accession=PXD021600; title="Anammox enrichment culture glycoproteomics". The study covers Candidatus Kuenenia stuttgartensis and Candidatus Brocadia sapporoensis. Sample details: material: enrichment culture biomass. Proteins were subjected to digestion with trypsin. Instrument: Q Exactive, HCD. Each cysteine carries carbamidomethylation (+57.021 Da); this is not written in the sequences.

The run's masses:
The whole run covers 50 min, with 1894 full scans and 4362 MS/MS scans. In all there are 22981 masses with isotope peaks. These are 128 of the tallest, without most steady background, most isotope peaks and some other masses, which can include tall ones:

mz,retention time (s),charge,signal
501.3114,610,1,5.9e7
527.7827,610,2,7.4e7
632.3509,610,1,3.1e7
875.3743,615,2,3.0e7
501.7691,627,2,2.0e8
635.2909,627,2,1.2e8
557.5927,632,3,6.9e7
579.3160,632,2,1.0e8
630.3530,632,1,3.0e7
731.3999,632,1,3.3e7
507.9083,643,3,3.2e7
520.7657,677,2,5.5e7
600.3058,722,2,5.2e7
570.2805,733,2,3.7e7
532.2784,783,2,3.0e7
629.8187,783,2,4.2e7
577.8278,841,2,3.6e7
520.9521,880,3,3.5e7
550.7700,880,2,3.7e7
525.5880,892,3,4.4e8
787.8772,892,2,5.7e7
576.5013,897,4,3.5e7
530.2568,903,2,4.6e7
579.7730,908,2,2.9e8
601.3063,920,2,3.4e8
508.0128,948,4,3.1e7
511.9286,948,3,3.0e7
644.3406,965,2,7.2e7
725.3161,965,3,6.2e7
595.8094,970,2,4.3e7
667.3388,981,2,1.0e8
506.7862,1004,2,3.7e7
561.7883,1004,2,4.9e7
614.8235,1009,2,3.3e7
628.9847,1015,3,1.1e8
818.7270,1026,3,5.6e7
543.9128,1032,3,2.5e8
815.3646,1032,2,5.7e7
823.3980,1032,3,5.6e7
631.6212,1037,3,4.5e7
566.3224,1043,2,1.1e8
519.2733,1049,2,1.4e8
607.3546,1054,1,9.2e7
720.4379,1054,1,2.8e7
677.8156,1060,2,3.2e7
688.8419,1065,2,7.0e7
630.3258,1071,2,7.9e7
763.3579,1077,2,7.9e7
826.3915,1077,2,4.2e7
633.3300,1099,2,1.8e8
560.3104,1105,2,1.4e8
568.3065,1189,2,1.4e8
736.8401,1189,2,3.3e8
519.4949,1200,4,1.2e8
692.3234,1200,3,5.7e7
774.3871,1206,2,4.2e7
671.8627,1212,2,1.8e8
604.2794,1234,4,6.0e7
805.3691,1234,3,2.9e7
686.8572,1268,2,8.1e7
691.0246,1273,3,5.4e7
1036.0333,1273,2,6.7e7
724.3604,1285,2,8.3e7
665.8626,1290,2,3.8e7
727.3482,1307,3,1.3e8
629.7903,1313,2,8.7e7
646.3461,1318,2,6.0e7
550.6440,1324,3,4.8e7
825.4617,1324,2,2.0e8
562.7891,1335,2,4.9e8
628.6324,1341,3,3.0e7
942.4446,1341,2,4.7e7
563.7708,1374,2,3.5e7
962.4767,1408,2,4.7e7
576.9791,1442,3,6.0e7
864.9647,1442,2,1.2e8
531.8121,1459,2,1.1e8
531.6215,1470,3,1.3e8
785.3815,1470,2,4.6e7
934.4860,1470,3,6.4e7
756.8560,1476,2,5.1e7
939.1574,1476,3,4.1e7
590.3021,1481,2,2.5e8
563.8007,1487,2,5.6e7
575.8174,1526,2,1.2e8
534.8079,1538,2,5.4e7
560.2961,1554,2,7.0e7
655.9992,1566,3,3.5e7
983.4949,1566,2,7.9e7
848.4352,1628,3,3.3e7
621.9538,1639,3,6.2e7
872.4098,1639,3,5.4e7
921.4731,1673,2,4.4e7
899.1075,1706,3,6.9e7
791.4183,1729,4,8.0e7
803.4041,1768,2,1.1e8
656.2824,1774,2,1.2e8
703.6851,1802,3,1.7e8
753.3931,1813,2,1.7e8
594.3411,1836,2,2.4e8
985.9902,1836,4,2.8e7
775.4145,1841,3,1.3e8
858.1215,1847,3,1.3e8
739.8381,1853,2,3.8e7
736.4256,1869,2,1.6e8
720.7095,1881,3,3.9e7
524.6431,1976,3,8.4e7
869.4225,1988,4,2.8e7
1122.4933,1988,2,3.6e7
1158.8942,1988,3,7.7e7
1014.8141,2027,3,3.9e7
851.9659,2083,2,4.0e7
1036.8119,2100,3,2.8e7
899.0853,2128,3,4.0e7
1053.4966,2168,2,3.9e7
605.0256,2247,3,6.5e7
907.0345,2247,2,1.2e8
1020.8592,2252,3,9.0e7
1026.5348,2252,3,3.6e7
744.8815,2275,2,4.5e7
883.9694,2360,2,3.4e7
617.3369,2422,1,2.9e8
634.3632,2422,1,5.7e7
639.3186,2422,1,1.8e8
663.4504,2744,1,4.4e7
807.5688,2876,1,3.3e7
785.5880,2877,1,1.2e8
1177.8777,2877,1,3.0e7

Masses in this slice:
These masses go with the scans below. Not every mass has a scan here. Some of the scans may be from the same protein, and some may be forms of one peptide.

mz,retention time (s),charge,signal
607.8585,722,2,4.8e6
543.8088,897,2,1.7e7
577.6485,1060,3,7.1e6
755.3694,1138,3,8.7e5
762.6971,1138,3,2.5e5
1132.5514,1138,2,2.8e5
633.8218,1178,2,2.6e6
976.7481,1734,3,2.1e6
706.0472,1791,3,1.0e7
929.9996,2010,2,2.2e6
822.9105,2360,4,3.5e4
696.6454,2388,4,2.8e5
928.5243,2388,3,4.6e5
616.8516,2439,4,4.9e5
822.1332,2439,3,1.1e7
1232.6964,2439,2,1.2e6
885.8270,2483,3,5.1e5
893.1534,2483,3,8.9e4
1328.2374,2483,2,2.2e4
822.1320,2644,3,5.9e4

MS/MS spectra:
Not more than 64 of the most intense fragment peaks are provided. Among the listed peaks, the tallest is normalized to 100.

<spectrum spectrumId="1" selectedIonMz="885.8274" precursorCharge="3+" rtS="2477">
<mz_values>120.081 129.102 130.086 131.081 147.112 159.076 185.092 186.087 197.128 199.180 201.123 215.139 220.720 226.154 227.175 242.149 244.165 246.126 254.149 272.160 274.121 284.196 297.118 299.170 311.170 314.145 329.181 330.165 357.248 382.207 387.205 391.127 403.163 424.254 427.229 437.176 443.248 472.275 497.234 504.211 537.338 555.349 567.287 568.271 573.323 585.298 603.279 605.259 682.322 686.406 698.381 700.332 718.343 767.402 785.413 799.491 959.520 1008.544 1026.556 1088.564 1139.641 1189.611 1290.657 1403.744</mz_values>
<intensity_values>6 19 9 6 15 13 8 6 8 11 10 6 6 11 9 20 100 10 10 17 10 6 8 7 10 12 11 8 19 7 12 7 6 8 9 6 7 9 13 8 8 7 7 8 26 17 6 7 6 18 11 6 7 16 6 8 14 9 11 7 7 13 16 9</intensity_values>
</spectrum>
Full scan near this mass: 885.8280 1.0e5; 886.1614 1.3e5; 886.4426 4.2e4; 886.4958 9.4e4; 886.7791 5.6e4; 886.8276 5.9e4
Suggested sequence: SALQNAISIAGILLTTECIITDIPK
Estimated confidence: near certain
From: Chaperonin GroEL (groEL_3, A0A2C9CFG1, Kuenenia stuttgartiensis)
Annotated peaks: 147.112 is y1; 244.165 is y2; 357.248 is y3; 472.275 is y4; 573.323 is y5; 686.406 is y6; 799.491 is y7; 959.520 is y8; 1088.564 is y9; 1189.611 is y10; 1290.657 is y11; 1403.744 is y12; 159.076 is b2; 272.160 is b3; 585.298 is b6; 698.381 is b7; 785.413 is b8; 1026.556 is b11; 1139.641 is b12; 129.102 is y1-H2O; 130.086 is y1-NH3; 226.154 is y2-H2O; 254.149 is b3-H2O; 382.207 is b4-H2O; 497.234 is b5-NH3; 567.287 is b6-H2O; 568.271 is b6-NH3; 767.402 is b8-H2O; 1008.544 is b11-H2O; 131.081 is a2; 186.087 is int NA; 197.128 is int LT-H2O; 199.180 is int IL-CO; 201.123 is int IS; 215.139 is int LT; 227.175 is int IL; 242.149 is int LQ; 246.126 is int CI-CO; 274.121 is int CI; 284.196 is int GIL; 299.170 is int NAI; 314.145 is int QNA; 329.181 is int SIAG; 330.165 is int ITD; 387.205 is int CII; 391.127 is int TEC; 403.163 is int ECI; 427.229 is int ALQN; 443.248 is int IITD; 504.211 is int TECI

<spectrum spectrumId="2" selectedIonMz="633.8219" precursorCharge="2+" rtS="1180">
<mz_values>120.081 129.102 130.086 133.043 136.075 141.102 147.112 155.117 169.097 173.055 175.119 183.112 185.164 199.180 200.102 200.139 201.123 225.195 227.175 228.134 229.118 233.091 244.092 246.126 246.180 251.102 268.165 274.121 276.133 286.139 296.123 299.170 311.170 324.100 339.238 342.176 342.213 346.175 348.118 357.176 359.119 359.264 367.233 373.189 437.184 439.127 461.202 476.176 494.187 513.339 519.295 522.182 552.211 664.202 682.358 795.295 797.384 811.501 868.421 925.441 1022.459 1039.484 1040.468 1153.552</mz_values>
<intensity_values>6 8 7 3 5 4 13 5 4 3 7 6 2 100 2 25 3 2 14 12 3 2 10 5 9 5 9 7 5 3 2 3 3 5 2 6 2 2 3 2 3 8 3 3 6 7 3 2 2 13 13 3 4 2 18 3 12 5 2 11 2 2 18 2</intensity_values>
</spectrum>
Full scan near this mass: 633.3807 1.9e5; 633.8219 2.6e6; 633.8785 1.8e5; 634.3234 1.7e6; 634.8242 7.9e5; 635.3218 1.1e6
Suggested sequence: IIDESFCRVK
Estimated confidence: toss-up
From: ATP-dependent zinc metalloprotease FtsH (ftsH, A0A1V6LZ04, Candidatus Brocadia), if the peptide is right
Annotated peaks: 147.112 is y1; 246.180 is y2; 925.441 is y7; 1040.468 is y8; 1153.552 is y9; 227.175 is b2; 129.102 is y1-H2O; 130.086 is y1-NH3; 1022.459 is y8-H2O; 199.180 is a2; 120.081 is imm F; 133.043 is imm C(cam)

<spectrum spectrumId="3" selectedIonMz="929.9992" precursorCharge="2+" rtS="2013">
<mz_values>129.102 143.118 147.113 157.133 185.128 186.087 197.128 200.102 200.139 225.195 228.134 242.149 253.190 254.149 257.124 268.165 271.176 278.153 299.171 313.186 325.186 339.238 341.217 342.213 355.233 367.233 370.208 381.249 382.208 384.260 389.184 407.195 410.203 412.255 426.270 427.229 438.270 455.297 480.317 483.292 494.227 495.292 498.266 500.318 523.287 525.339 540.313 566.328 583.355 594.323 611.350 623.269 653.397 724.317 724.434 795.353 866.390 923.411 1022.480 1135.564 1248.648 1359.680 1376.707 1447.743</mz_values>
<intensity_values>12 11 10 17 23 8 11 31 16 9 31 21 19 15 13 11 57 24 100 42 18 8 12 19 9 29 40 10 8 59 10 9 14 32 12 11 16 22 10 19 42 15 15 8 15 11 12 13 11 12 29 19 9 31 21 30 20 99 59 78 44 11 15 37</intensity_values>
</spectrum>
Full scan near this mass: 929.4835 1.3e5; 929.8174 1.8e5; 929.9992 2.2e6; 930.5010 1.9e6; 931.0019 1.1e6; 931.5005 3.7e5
Suggested sequence: LAGGIAQILVGAATESEMK
Estimated confidence: near certain
From: Chaperonin GroEL (groEL_3, A0A2C9CFG1, Kuenenia stuttgartiensis)
Annotated peaks: 147.113 is y1; 278.153 is y2; 407.195 is y3; 494.227 is y4; 623.269 is y5; 724.317 is y6; 795.353 is y7; 866.390 is y8; 923.411 is y9; 1022.480 is y10; 1135.564 is y11; 1248.648 is y12; 1376.707 is y13; 1447.743 is y14; 185.128 is b2; 242.149 is b3; 299.171 is b4; 412.255 is b5; 483.292 is b6; 611.350 is b7; 724.434 is b8; 129.102 is y1-H2O; 389.184 is y3-H2O; 1359.680 is y13-NH3; 594.323 is b7-NH3; 157.133 is a2; 271.176 is a4; 384.260 is a5; 455.297 is a6; 583.355 is a7; 186.087 is int AGG; 200.102 is int AQ; 228.134 is int GGI; 313.186 is int IAQ; 341.217 is int LVGA; 355.233 is int QIL; 370.208 is int GIAQ; 426.270 is int IAQI

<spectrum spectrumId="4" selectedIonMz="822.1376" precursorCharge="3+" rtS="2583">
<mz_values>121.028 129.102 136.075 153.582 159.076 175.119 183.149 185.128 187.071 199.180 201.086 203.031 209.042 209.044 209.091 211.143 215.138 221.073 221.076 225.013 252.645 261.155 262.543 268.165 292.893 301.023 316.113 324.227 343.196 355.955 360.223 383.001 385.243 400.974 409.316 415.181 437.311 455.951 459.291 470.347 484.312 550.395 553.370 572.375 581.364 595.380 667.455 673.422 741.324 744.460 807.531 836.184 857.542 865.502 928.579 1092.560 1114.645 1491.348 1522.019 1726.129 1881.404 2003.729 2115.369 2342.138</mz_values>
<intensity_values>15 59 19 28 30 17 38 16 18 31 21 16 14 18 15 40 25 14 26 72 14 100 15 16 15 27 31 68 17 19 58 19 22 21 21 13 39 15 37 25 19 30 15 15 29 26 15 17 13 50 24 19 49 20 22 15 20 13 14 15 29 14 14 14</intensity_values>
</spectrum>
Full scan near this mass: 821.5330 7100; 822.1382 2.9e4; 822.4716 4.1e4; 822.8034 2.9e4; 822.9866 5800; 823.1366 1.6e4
Suggested sequence: TGVPLLIIAEDVEGEALATLVVNK
Estimated confidence: near certain
From: Chaperonin GroEL (groEL_3, A0A2C9CFG1, Kuenenia stuttgartiensis)
Annotated peaks: 261.155 is y2; 360.223 is y3; 459.291 is y4; 572.375 is y5; 673.422 is y6; 744.460 is y7; 857.542 is y8; 928.579 is y9; 1114.645 is y11; 159.076 is b2; 581.364 is b6; 807.531 is b8; 129.102 is y1-H2O; 343.196 is y3-NH3; 553.370 is a6; 316.113 is int AED; 324.227 is int PLL; 385.243 is int ATLV; 415.181 is int AEDV; 437.311 is int PLLI; 550.395 is int PLLII

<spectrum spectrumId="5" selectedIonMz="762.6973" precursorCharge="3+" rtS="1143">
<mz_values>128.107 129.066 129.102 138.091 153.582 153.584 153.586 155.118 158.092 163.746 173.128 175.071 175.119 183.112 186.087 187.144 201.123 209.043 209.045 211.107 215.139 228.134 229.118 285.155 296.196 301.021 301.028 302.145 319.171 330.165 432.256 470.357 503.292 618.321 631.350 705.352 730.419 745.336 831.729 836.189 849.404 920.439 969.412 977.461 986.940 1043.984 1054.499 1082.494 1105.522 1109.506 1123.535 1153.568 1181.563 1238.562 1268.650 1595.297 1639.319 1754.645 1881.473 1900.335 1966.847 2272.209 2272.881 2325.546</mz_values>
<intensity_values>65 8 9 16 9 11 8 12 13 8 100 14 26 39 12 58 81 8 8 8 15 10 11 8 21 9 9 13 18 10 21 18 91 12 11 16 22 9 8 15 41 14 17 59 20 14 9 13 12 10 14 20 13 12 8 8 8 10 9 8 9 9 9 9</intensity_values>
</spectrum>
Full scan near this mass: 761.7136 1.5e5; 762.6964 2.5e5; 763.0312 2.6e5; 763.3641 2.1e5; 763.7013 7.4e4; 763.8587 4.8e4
Suggested sequence: VTIDSDNTTIVQGAGSSDAISGR + a sodium ion in place of a proton (+21.982 Da) (site open)
Estimated confidence: very likely
From: Chaperonin GroEL (groEL_3, A0A2C9CFG1, Kuenenia stuttgartiensis)
Annotated peaks: 175.119 is y1; 319.171 is y3; 432.256 is y4; 503.292 is y5; 618.321 is y6; 705.352 is y7; 849.404 is y9; 920.439 is y10; 977.461 is y11; 1105.522 is y12; 986.940 is y20++; 201.123 is b2; 969.412 is b9; 1082.494 is b10; 1181.563 is b11; 158.092 is y1-NH3; 302.145 is y3-NH3; 183.112 is b2-H2O; 296.196 is b3-H2O; 173.128 is a2; 1054.499 is a10; 1153.568 is a11; 129.066 is int GA; 175.071 is int SS; 186.087 is int QG; 187.144 is int TI-CO; 215.139 is int TI; 228.134 is int VQ; 285.155 is int VQG

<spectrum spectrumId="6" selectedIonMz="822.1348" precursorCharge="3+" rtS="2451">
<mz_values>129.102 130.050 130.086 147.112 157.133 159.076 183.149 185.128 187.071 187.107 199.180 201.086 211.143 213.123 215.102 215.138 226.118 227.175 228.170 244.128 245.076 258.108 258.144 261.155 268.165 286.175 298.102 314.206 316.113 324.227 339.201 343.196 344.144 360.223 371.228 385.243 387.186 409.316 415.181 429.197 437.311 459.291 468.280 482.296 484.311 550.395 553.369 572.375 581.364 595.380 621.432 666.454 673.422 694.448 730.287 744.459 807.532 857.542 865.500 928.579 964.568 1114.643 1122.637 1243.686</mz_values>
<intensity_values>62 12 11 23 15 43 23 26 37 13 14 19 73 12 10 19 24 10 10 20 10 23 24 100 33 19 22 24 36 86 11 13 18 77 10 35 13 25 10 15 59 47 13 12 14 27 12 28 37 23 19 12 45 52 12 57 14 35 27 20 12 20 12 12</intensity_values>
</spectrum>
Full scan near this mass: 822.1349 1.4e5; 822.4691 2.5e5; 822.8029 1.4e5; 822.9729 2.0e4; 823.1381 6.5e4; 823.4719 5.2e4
The same precursor as scan 4, but 2 min earlier. Shared peaks include scan 4's y3, y4, y5, y6, y7, y8, y9 and y11.
Suggested sequence: TGVPLLIIAEDVEGEALATLVVNK
Estimated confidence: near certain
From: Chaperonin GroEL (groEL_3, A0A2C9CFG1, Kuenenia stuttgartiensis)
Annotated peaks: 147.112 is y1; 261.155 is y2; 360.223 is y3; 459.291 is y4; 572.375 is y5; 673.422 is y6; 744.459 is y7; 857.542 is y8; 928.579 is y9; 1114.643 is y11; 1243.686 is y12; 159.076 is b2; 258.144 is b3; 468.280 is b5; 581.364 is b6; 694.448 is b7; 807.532 is b8; 1122.637 is b11; 129.102 is y1-H2O; 130.086 is y1-NH3; 244.128 is y2-NH3; 343.196 is y3-NH3; 553.369 is a6; 666.454 is a7; 157.133 is int IA-CO; 183.149 is int PL-CO; 185.128 is int IA; 187.071 is int EG; 187.107 is int DV-CO; 199.180 is int LL-CO; 201.086 is int AE; 211.143 is int PL; 215.102 is int DV; 215.138 is int TL; 227.175 is int LL; 245.076 is int ED; 258.108 is int GEA; 268.165 is int LAT-H2O; 286.175 is int LAT; 298.102 is int AED-H2O; 314.206 is int TLV; 316.113 is int AED; 324.227 is int PLL; 344.144 is int EDV; 385.243 is int ATLV; 415.181 is int AEDV; 429.197 is int IAED; 437.311 is int PLLI; 550.395 is int PLLII; 621.432 is int PLLIIA

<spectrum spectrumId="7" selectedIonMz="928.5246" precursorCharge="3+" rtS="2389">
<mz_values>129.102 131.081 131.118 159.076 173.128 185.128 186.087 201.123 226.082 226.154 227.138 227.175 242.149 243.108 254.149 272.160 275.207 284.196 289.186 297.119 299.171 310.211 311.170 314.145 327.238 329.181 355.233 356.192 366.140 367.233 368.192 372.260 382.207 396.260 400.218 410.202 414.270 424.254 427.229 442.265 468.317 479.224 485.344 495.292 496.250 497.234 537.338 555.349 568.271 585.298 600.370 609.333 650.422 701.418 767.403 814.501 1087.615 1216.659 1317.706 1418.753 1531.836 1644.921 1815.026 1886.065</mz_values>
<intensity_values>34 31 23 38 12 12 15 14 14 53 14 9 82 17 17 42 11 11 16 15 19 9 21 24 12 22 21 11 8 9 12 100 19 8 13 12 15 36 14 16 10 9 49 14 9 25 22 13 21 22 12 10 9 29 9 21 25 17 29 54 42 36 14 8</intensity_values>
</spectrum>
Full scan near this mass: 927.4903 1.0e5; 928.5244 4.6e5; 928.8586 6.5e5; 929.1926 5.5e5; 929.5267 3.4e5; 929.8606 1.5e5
Compared with scan 1, this peptide measures about 128.09 Da heavier. The peaks in common include scan 1's b2, b3 and b6. Moved by the same mass: scan 1's y1 to 275.207 (y2 here), y2 to 372.260 (y3 here), y3 to 485.344 (y4 here), y4 to 600.370 (y5 here), y5 to 701.418 (y6 here).
Suggested sequence: SALQNAISIAGILLTTECIITDIPKK
Estimated confidence: near certain
From: Chaperonin GroEL (groEL_3, A0A2C9CFG1, Kuenenia stuttgartiensis)
Annotated peaks: 275.207 is y2; 372.260 is y3; 485.344 is y4; 600.370 is y5; 701.418 is y6; 814.501 is y7; 1087.615 is y9; 1216.659 is y10; 1317.706 is y11; 1418.753 is y12; 1531.836 is y13; 1644.921 is y14; 1815.026 is y16; 1886.065 is y17; 159.076 is b2; 272.160 is b3; 400.218 is b4; 585.298 is b6; 129.102 is y1-H2O; 355.233 is y3-NH3; 468.317 is y4-NH3; 254.149 is b3-H2O; 382.207 is b4-H2O; 496.250 is b5-H2O; 497.234 is b5-NH3; 568.271 is b6-NH3; 767.403 is b8-H2O; 131.081 is a2; 173.128 is int IS-CO; 185.128 is int AL; 186.087 is int NA; 201.123 is int IS; 226.154 is int PK; 227.175 is int IL; 242.149 is int LQ; 243.108 is int QN; 284.196 is int GIL; 299.171 is int NAI; 314.145 is int QNA; 329.181 is int SIAG; 356.192 is int LQN; 427.229 is int ALQN

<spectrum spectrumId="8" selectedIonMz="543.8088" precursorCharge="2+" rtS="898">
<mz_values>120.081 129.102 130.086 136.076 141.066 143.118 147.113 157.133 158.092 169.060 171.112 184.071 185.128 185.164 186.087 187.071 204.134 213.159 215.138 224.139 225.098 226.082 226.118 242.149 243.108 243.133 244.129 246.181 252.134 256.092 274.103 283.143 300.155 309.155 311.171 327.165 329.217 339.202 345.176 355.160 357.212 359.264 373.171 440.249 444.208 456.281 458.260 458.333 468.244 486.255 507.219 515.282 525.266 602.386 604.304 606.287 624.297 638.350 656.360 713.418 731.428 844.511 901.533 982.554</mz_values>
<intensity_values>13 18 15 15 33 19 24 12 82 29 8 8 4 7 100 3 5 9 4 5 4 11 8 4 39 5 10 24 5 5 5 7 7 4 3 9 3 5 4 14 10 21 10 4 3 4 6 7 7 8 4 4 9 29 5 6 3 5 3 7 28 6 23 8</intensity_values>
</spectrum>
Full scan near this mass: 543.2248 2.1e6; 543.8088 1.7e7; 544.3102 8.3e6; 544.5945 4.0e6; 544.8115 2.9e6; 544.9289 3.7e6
Suggested sequence: NAGLEGSVIVK
Estimated confidence: near certain
From: Chaperonin GroEL (groEL_3, A0A2C9CFG1, Kuenenia stuttgartiensis)
Annotated peaks: 147.113 is y1; 246.181 is y2; 359.264 is y3; 458.333 is y4; 602.386 is y6; 731.428 is y7; 844.511 is y8; 901.533 is y9; 186.087 is b2; 243.108 is b3; 129.102 is y1-H2O; 130.086 is y1-NH3; 713.418 is y7-H2O; 357.212 is y7-H2O++; 169.060 is b2-NH3; 225.098 is b3-H2O; 226.082 is b3-NH3; 158.092 is a2; 143.118 is int GL-CO; 171.112 is int GL; 185.164 is int VI-CO; 187.071 is int EG; 213.159 is int VI; 215.138 is int LE-CO; 226.118 is int GSV-H2O; 242.149 is int AGL; 243.133 is int LE; 244.129 is int GSV; 256.092 is int EGS-H2O; 274.103 is int EGS; 300.155 is int GLE; 373.171 is int EGSV

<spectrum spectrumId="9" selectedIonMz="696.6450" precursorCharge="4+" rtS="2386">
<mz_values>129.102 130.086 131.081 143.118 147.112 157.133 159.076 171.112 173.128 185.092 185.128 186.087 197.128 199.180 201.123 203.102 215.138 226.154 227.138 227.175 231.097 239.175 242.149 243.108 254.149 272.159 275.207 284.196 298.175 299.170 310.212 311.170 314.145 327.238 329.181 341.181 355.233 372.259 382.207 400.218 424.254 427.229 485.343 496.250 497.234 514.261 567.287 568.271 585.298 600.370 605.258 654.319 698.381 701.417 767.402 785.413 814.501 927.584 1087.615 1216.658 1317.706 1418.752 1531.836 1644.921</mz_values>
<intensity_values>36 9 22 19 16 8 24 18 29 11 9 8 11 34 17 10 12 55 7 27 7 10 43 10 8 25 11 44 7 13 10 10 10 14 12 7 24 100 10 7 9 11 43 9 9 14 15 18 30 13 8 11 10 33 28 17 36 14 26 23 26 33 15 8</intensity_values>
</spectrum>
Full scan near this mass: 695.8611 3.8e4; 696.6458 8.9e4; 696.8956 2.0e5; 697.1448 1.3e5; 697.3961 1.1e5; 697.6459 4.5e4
Same neutral mass as scan 7, at another charge and at about the same time. The peaks in common include scan 7's y6, y7, y9, y10, y11, y12, y13 and y14.
Suggested sequence: SALQNAISIAGILLTTECIITDIPKK
Estimated confidence: near certain
From: Chaperonin GroEL (groEL_3, A0A2C9CFG1, Kuenenia stuttgartiensis)
Annotated peaks: 147.112 is y1; 275.207 is y2; 372.259 is y3; 485.343 is y4; 600.370 is y5; 701.417 is y6; 814.501 is y7; 927.584 is y8; 1087.615 is y9; 1216.658 is y10; 1317.706 is y11; 1418.752 is y12; 1531.836 is y13; 1644.921 is y14; 159.076 is b2; 272.159 is b3; 400.218 is b4; 514.261 is b5; 585.298 is b6; 698.381 is b7; 785.413 is b8; 129.102 is y1-H2O; 130.086 is y1-NH3; 355.233 is y3-NH3; 254.149 is b3-H2O; 382.207 is b4-H2O; 496.250 is b5-H2O; 497.234 is b5-NH3; 567.287 is b6-H2O; 568.271 is b6-NH3; 767.402 is b8-H2O; 131.081 is a2; 143.118 is int GI-CO; 157.133 is int AL-CO; 171.112 is int GI; 173.128 is int IS-CO; 185.092 is int TT-H2O; 185.128 is int AL; 186.087 is int NA; 197.128 is int LT-H2O; 199.180 is int IL-CO; 201.123 is int IS; 203.102 is int TT; 215.138 is int LT; 226.154 is int PK; 227.175 is int IL; 231.097 is int TE; 242.149 is int LQ; 243.108 is int QN; 284.196 is int GIL; 299.170 is int NAI; 314.145 is int QNA; 329.181 is int SIAG; 427.229 is int ALQN

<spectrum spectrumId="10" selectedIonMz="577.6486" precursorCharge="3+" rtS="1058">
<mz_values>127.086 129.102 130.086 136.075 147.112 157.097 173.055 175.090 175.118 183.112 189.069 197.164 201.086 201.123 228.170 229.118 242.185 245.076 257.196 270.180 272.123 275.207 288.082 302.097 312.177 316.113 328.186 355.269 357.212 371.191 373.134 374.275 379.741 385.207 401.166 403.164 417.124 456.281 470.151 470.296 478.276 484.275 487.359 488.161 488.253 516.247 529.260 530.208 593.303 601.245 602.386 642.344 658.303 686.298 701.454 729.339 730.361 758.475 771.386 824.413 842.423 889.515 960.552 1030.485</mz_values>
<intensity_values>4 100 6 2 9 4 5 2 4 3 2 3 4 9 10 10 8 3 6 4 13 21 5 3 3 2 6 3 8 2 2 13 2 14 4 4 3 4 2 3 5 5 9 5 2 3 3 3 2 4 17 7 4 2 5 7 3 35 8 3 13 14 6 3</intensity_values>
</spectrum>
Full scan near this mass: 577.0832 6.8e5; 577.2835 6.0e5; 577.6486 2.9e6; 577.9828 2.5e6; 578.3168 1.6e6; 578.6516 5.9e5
Suggested sequence: LKLDGDEAMGVDIVKK
Estimated confidence: near certain
From: Chaperonin GroEL (groEL_3, A0A2C9CFG1, Kuenenia stuttgartiensis)
Annotated peaks: 147.112 is y1; 275.207 is y2; 374.275 is y3; 487.359 is y4; 602.386 is y5; 701.454 is y6; 758.475 is y7; 379.741 is y7++; 889.515 is y8; 960.552 is y9; 242.185 is b2; 355.269 is b3; 470.296 is b4; 642.344 is b6; 771.386 is b7; 842.423 is b8; 1030.485 is b10; 129.102 is y1-H2O; 130.086 is y1-NH3; 257.196 is y2-H2O; 824.413 is b8-H2O; 272.123 is int GVD; 288.082 is int DGD; 302.097 is int GDE; 316.113 is int DEA; 328.186 is int VDI; 357.212 is int KLD; 373.134 is int GDEA; 385.207 is int GVDI; 401.166 is int LDGD; 403.164 is int MGVD; 417.124 is int DGDE; 456.281 is int DIVK

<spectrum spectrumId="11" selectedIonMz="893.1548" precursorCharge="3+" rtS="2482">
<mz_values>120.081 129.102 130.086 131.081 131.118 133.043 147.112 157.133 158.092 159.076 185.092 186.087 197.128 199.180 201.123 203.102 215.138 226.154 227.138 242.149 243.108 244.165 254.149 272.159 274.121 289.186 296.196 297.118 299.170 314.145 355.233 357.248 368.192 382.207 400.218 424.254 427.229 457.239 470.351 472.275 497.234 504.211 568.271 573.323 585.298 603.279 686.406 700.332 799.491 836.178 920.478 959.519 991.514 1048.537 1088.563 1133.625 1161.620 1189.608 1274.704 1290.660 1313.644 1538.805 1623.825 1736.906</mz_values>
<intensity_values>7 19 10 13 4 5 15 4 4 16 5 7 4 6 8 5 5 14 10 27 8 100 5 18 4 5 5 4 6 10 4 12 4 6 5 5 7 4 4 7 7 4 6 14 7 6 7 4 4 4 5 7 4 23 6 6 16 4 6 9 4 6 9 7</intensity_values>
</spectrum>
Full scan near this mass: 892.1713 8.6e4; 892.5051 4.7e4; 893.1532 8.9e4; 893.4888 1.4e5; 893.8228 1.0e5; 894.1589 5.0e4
Suggested sequence: not identified

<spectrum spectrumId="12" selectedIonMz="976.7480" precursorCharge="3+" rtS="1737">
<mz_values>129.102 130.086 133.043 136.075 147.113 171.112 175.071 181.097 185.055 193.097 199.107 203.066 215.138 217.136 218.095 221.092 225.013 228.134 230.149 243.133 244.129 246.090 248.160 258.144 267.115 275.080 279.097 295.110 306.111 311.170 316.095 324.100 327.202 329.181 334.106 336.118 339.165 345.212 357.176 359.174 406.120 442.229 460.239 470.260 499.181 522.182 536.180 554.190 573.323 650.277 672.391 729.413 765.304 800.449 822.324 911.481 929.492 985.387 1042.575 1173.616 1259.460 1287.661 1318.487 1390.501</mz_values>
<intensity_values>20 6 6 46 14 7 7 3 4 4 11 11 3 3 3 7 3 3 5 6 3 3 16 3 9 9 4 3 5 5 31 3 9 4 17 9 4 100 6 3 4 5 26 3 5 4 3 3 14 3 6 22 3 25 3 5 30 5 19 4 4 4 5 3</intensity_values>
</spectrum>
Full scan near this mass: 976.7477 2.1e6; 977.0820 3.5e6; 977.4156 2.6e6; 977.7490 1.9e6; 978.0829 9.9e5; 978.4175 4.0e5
Suggested sequence: DSMYGYDADKGDYCNMIEAGVIDPTK
Estimated confidence: near certain
From: Chaperonin GroEL (groEL_3, A0A2C9CFG1, Kuenenia stuttgartiensis)
Annotated peaks: 147.113 is y1; 248.160 is y2; 345.212 is y3; 460.239 is y4; 573.323 is y5; 672.391 is y6; 729.413 is y7; 800.449 is y8; 929.492 is y9; 1042.575 is y10; 1173.616 is y11; 1287.661 is y12; 203.066 is b2; 334.106 is b3; 554.190 is b5; 1318.487 is b12; 129.102 is y1-H2O; 130.086 is y1-NH3; 230.149 is y2-H2O; 327.202 is y3-H2O; 442.229 is y4-H2O; 911.481 is y9-H2O; 185.055 is b2-H2O; 316.095 is b3-H2O; 536.180 is b5-H2O; 175.071 is a2; 306.111 is a3; 171.112 is int PT-CO; 181.097 is int PT-H2O; 193.097 is int YG-CO; 199.107 is int PT; 215.138 is int IE-CO; 218.095 is int NM-CO; 221.092 is int YG; 228.134 is int AGV; 243.133 is int IE; 244.129 is int DK; 246.090 is int NM; 267.115 is int MY-CO; 275.080 is int CN; 279.097 is int YD; 295.110 is int MY; 324.100 is int YC; 336.118 is int GYD; 357.176 is int EAGV; 359.174 is int NMI; 406.120 is int CNM; 499.181 is int YGYD; 133.043 is imm C(cam); 136.075 is imm Y

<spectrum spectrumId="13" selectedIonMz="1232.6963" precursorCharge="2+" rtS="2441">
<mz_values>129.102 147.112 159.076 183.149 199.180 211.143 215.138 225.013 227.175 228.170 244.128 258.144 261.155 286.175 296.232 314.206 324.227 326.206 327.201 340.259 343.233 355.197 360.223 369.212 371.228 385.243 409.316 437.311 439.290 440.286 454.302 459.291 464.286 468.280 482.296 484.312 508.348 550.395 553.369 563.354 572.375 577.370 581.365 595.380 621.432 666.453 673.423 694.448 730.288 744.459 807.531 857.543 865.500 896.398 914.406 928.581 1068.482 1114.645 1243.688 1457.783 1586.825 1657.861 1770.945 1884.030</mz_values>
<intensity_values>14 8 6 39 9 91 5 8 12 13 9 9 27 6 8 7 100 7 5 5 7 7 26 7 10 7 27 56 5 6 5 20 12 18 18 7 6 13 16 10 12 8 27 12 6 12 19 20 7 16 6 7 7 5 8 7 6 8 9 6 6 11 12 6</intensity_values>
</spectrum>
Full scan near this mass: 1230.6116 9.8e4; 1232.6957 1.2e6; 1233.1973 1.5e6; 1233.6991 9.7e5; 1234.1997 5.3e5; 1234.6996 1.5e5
Same neutral mass as scan 6, at another charge and at about the same time. Shared peaks include scan 6's y4, y5, y6, y7, y8, y9, y11 and y12.
Suggested sequence: TGVPLLIIAEDVEGEALATLVVNK
Estimated confidence: near certain
From: Chaperonin GroEL (groEL_3, A0A2C9CFG1, Kuenenia stuttgartiensis)
Annotated peaks: 147.112 is y1; 261.155 is y2; 360.223 is y3; 459.291 is y4; 572.375 is y5; 673.423 is y6; 744.459 is y7; 857.543 is y8; 928.581 is y9; 1114.645 is y11; 1243.688 is y12; 1457.783 is y14; 1586.825 is y15; 1657.861 is y16; 1770.945 is y17; 1884.030 is y18; 159.076 is b2; 258.144 is b3; 355.197 is b4; 468.280 is b5; 581.365 is b6; 694.448 is b7; 807.531 is b8; 129.102 is y1-H2O; 244.128 is y2-NH3; 563.354 is b6-H2O; 327.201 is a4; 440.286 is a5; 553.369 is a6; 666.453 is a7; 286.175 is int LAT; 314.206 is int TLV; 324.227 is int PLL; 340.259 is int LLI; 385.243 is int ATLV; 437.311 is int PLLI; 550.395 is int PLLII; 621.432 is int PLLIIA

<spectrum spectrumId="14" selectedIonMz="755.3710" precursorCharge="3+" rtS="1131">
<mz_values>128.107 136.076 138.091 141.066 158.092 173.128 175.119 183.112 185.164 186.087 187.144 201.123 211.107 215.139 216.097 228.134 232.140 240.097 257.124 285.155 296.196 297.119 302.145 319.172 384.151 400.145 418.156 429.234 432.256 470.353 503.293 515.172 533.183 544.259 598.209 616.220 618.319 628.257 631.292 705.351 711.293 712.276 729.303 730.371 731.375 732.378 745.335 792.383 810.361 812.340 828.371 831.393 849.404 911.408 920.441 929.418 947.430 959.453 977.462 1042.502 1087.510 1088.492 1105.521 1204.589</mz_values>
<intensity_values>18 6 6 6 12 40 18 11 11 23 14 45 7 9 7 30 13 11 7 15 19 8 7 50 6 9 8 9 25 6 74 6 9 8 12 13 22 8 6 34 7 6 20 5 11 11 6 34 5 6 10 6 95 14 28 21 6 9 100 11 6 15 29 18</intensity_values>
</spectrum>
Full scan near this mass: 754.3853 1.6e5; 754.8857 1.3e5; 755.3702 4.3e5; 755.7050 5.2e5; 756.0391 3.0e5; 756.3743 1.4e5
Against scan 5, this peptide measures about 21.98 Da lighter. Recurring here: scan 5's y4, y5, y6, y7, y9, y10, y11 and y12. Shifted by that mass: scan 5's b9 to 947.430.
Suggested sequence: VTIDSDNTTIVQGAGSSDAISGR
Estimated confidence: near certain
From: Chaperonin GroEL (groEL_3, A0A2C9CFG1, Kuenenia stuttgartiensis)
Annotated peaks: 175.119 is y1; 232.140 is y2; 319.172 is y3; 432.256 is y4; 503.293 is y5; 618.319 is y6; 705.351 is y7; 792.383 is y8; 849.404 is y9; 920.441 is y10; 977.462 is y11; 1105.521 is y12; 1204.589 is y13; 201.123 is b2; 429.234 is b4; 631.292 is b6; 745.335 is b7; 947.430 is b9; 158.092 is y1-NH3; 302.145 is y3-NH3; 831.393 is y9-H2O; 959.453 is y11-H2O; 1087.510 is y12-H2O; 1088.492 is y12-NH3; 544.259 is y12-H2O++; 183.112 is b2-H2O; 296.196 is b3-H2O; 828.371 is b8-H2O; 929.418 is b9-H2O; 1042.502 is b10-H2O; 173.128 is a2; 186.087 is int QG; 187.144 is int TI-CO; 215.139 is int TI; 216.097 is int NT; 228.134 is int VQ; 257.124 is int QGA; 285.155 is int VQG; 418.156 is int SDNT

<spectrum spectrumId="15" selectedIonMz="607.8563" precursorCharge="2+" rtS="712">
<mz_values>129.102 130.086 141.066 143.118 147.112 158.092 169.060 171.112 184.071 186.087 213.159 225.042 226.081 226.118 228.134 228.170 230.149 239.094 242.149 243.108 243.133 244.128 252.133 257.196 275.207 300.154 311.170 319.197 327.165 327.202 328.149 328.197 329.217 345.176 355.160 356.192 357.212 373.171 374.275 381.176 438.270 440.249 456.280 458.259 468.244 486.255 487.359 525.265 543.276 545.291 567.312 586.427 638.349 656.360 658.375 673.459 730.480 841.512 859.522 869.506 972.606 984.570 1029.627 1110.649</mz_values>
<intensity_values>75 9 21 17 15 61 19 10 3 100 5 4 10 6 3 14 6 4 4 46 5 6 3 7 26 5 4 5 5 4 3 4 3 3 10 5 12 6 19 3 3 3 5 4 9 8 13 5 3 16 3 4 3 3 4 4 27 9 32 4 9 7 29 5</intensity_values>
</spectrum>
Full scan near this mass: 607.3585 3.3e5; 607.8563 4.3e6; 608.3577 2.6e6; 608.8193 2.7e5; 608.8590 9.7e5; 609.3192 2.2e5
Against scan 8, this peptide measures about 128.10 Da heavier. Recurring here: scan 8's b2, b3 and y1. Shifted by that mass: scan 8's y2 to 374.275 (y3 here), y3 to 487.359 (y4 here), y4 to 586.427 (y5 here), y6 to 730.480 (y7 here), y7 to 859.522 (y8 here).
Suggested sequence: NAGLEGSVIVKK
Estimated confidence: near certain
From: Chaperonin GroEL (groEL_3, A0A2C9CFG1, Kuenenia stuttgartiensis)
Annotated peaks: 147.112 is y1; 275.207 is y2; 374.275 is y3; 487.359 is y4; 586.427 is y5; 673.459 is y6; 730.480 is y7; 859.522 is y8; 972.606 is y9; 1029.627 is y10; 186.087 is b2; 243.108 is b3; 356.192 is b4; 129.102 is y1-H2O; 130.086 is y1-NH3; 257.196 is y2-H2O; 841.512 is y8-H2O; 169.060 is b2-NH3; 226.081 is b3-NH3; 158.092 is a2; 328.197 is a4; 143.118 is int GL-CO; 171.112 is int GL; 213.159 is int VI; 226.118 is int GSV-H2O; 228.170 is int VK; 242.149 is int AGL; 243.133 is int LE; 244.128 is int GSV; 300.154 is int GLE; 357.212 is int GSVI; 373.171 is int EGSV
Likely co-fragmented peptide: TKGGIVLPETAK (2+), giving 230.149 is b2; 319.197 is y3; 545.291 is y5; 658.375 is y6; 984.570 is y10

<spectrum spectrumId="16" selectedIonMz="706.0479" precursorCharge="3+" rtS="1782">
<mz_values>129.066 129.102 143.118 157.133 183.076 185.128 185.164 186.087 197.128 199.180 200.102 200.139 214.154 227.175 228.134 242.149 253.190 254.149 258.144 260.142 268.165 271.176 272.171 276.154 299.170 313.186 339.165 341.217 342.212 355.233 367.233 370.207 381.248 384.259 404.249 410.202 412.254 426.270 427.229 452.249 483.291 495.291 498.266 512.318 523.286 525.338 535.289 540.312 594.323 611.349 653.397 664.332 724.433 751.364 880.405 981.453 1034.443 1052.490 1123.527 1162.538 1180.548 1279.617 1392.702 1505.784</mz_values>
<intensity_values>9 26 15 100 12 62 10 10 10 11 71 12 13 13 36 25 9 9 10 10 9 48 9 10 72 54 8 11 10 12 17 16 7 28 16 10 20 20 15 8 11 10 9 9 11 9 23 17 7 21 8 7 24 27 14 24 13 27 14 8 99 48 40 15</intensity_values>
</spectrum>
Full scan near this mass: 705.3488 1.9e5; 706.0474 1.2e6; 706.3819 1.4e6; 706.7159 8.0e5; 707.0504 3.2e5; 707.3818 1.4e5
Against scan 3, the neutral mass is about 257.14 Da heavier. The peaks in common include scan 3's b2, b3, b4, b5, b6, b7 and b8. Moved by the same mass: scan 3's y1 to 404.249 (y3 here), y2 to 535.289 (y4 here), y3 to 664.332 (y5 here), y4 to 751.364 (y6 here), y5 to 880.405 (y7 here).
Suggested sequence: LAGGIAQILVGAATESEMKEK
Estimated confidence: near certain
From: Chaperonin GroEL (groEL_3, A0A2C9CFG1, Kuenenia stuttgartiensis)
Annotated peaks: 276.154 is y2; 404.249 is y3; 535.289 is y4; 664.332 is y5; 751.364 is y6; 880.405 is y7; 981.453 is y8; 1052.490 is y9; 1123.527 is y10; 1180.548 is y11; 1279.617 is y12; 1392.702 is y13; 1505.784 is y14; 185.128 is b2; 242.149 is b3; 299.170 is b4; 412.254 is b5; 483.291 is b6; 611.349 is b7; 724.433 is b8; 129.102 is y1-H2O; 258.144 is y2-H2O; 1162.538 is y11-H2O; 594.323 is b7-NH3; 157.133 is a2; 214.154 is a3; 271.176 is a4; 384.259 is a5; 129.066 is int AG; 186.087 is int AGG; 199.180 is int IL-CO; 200.102 is int AQ; 227.175 is int IL; 228.134 is int GGI; 260.142 is int MK; 313.186 is int IAQ; 341.217 is int LVGA; 355.233 is int QIL; 370.207 is int GIAQ; 426.270 is int IAQI

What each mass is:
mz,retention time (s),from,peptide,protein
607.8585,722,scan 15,NAGLEGSVIVKK,Chaperonin GroEL (A0A2C9CFG1)
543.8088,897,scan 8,NAGLEGSVIVK,Chaperonin GroEL (A0A2C9CFG1)
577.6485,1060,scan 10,LKLDGDEAMGVDIVKK,Chaperonin GroEL (A0A2C9CFG1)
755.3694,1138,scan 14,VTIDSDNTTIVQGAGSSDAISGR,Chaperonin GroEL (A0A2C9CFG1)
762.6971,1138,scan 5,VTIDSDNTTIVQGAGSSDAISGR + a sodium ion in place of a proton (+21.982 Da) (site open),Chaperonin GroEL (A0A2C9CFG1)
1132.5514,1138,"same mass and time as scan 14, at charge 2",VTIDSDNTTIVQGAGSSDAISGR,Chaperonin GroEL (A0A2C9CFG1)
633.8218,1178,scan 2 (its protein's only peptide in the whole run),IIDESFCRVK (uncertain),"ftsH, if the peptide is right (rests on one peptide)"
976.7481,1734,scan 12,DSMYGYDADKGDYCNMIEAGVIDPTK,Chaperonin GroEL (A0A2C9CFG1)
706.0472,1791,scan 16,LAGGIAQILVGAATESEMKEK,Chaperonin GroEL (A0A2C9CFG1)
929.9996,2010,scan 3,LAGGIAQILVGAATESEMK,Chaperonin GroEL (A0A2C9CFG1)
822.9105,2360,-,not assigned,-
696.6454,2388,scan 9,SALQNAISIAGILLTTECIITDIPKK,Chaperonin GroEL (A0A2C9CFG1)
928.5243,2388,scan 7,SALQNAISIAGILLTTECIITDIPKK,Chaperonin GroEL (A0A2C9CFG1)
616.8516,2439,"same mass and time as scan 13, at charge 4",TGVPLLIIAEDVEGEALATLVVNK,Chaperonin GroEL (A0A2C9CFG1)
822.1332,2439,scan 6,TGVPLLIIAEDVEGEALATLVVNK,Chaperonin GroEL (A0A2C9CFG1)
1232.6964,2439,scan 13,TGVPLLIIAEDVEGEALATLVVNK,Chaperonin GroEL (A0A2C9CFG1)
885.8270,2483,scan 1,SALQNAISIAGILLTTECIITDIPK,Chaperonin GroEL (A0A2C9CFG1)
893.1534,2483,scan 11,not assigned,-
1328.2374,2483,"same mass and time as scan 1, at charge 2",SALQNAISIAGILLTTECIITDIPK,Chaperonin GroEL (A0A2C9CFG1)
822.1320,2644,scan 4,TGVPLLIIAEDVEGEALATLVVNK,Chaperonin GroEL (A0A2C9CFG1)

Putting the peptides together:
- Scans 1, 3, 4, 5, 6, 7, 8, 9, 10, 12, 13, 14, 15 and 16: 10 peptides of Chaperonin GroEL (groEL_3, A0A2C9CFG1, Kuenenia stuttgartiensis). These scans cover residues 242-265, 322-344, 371-391, 428-443, 455-466, 472-497 and 501-526 of its 556 residues.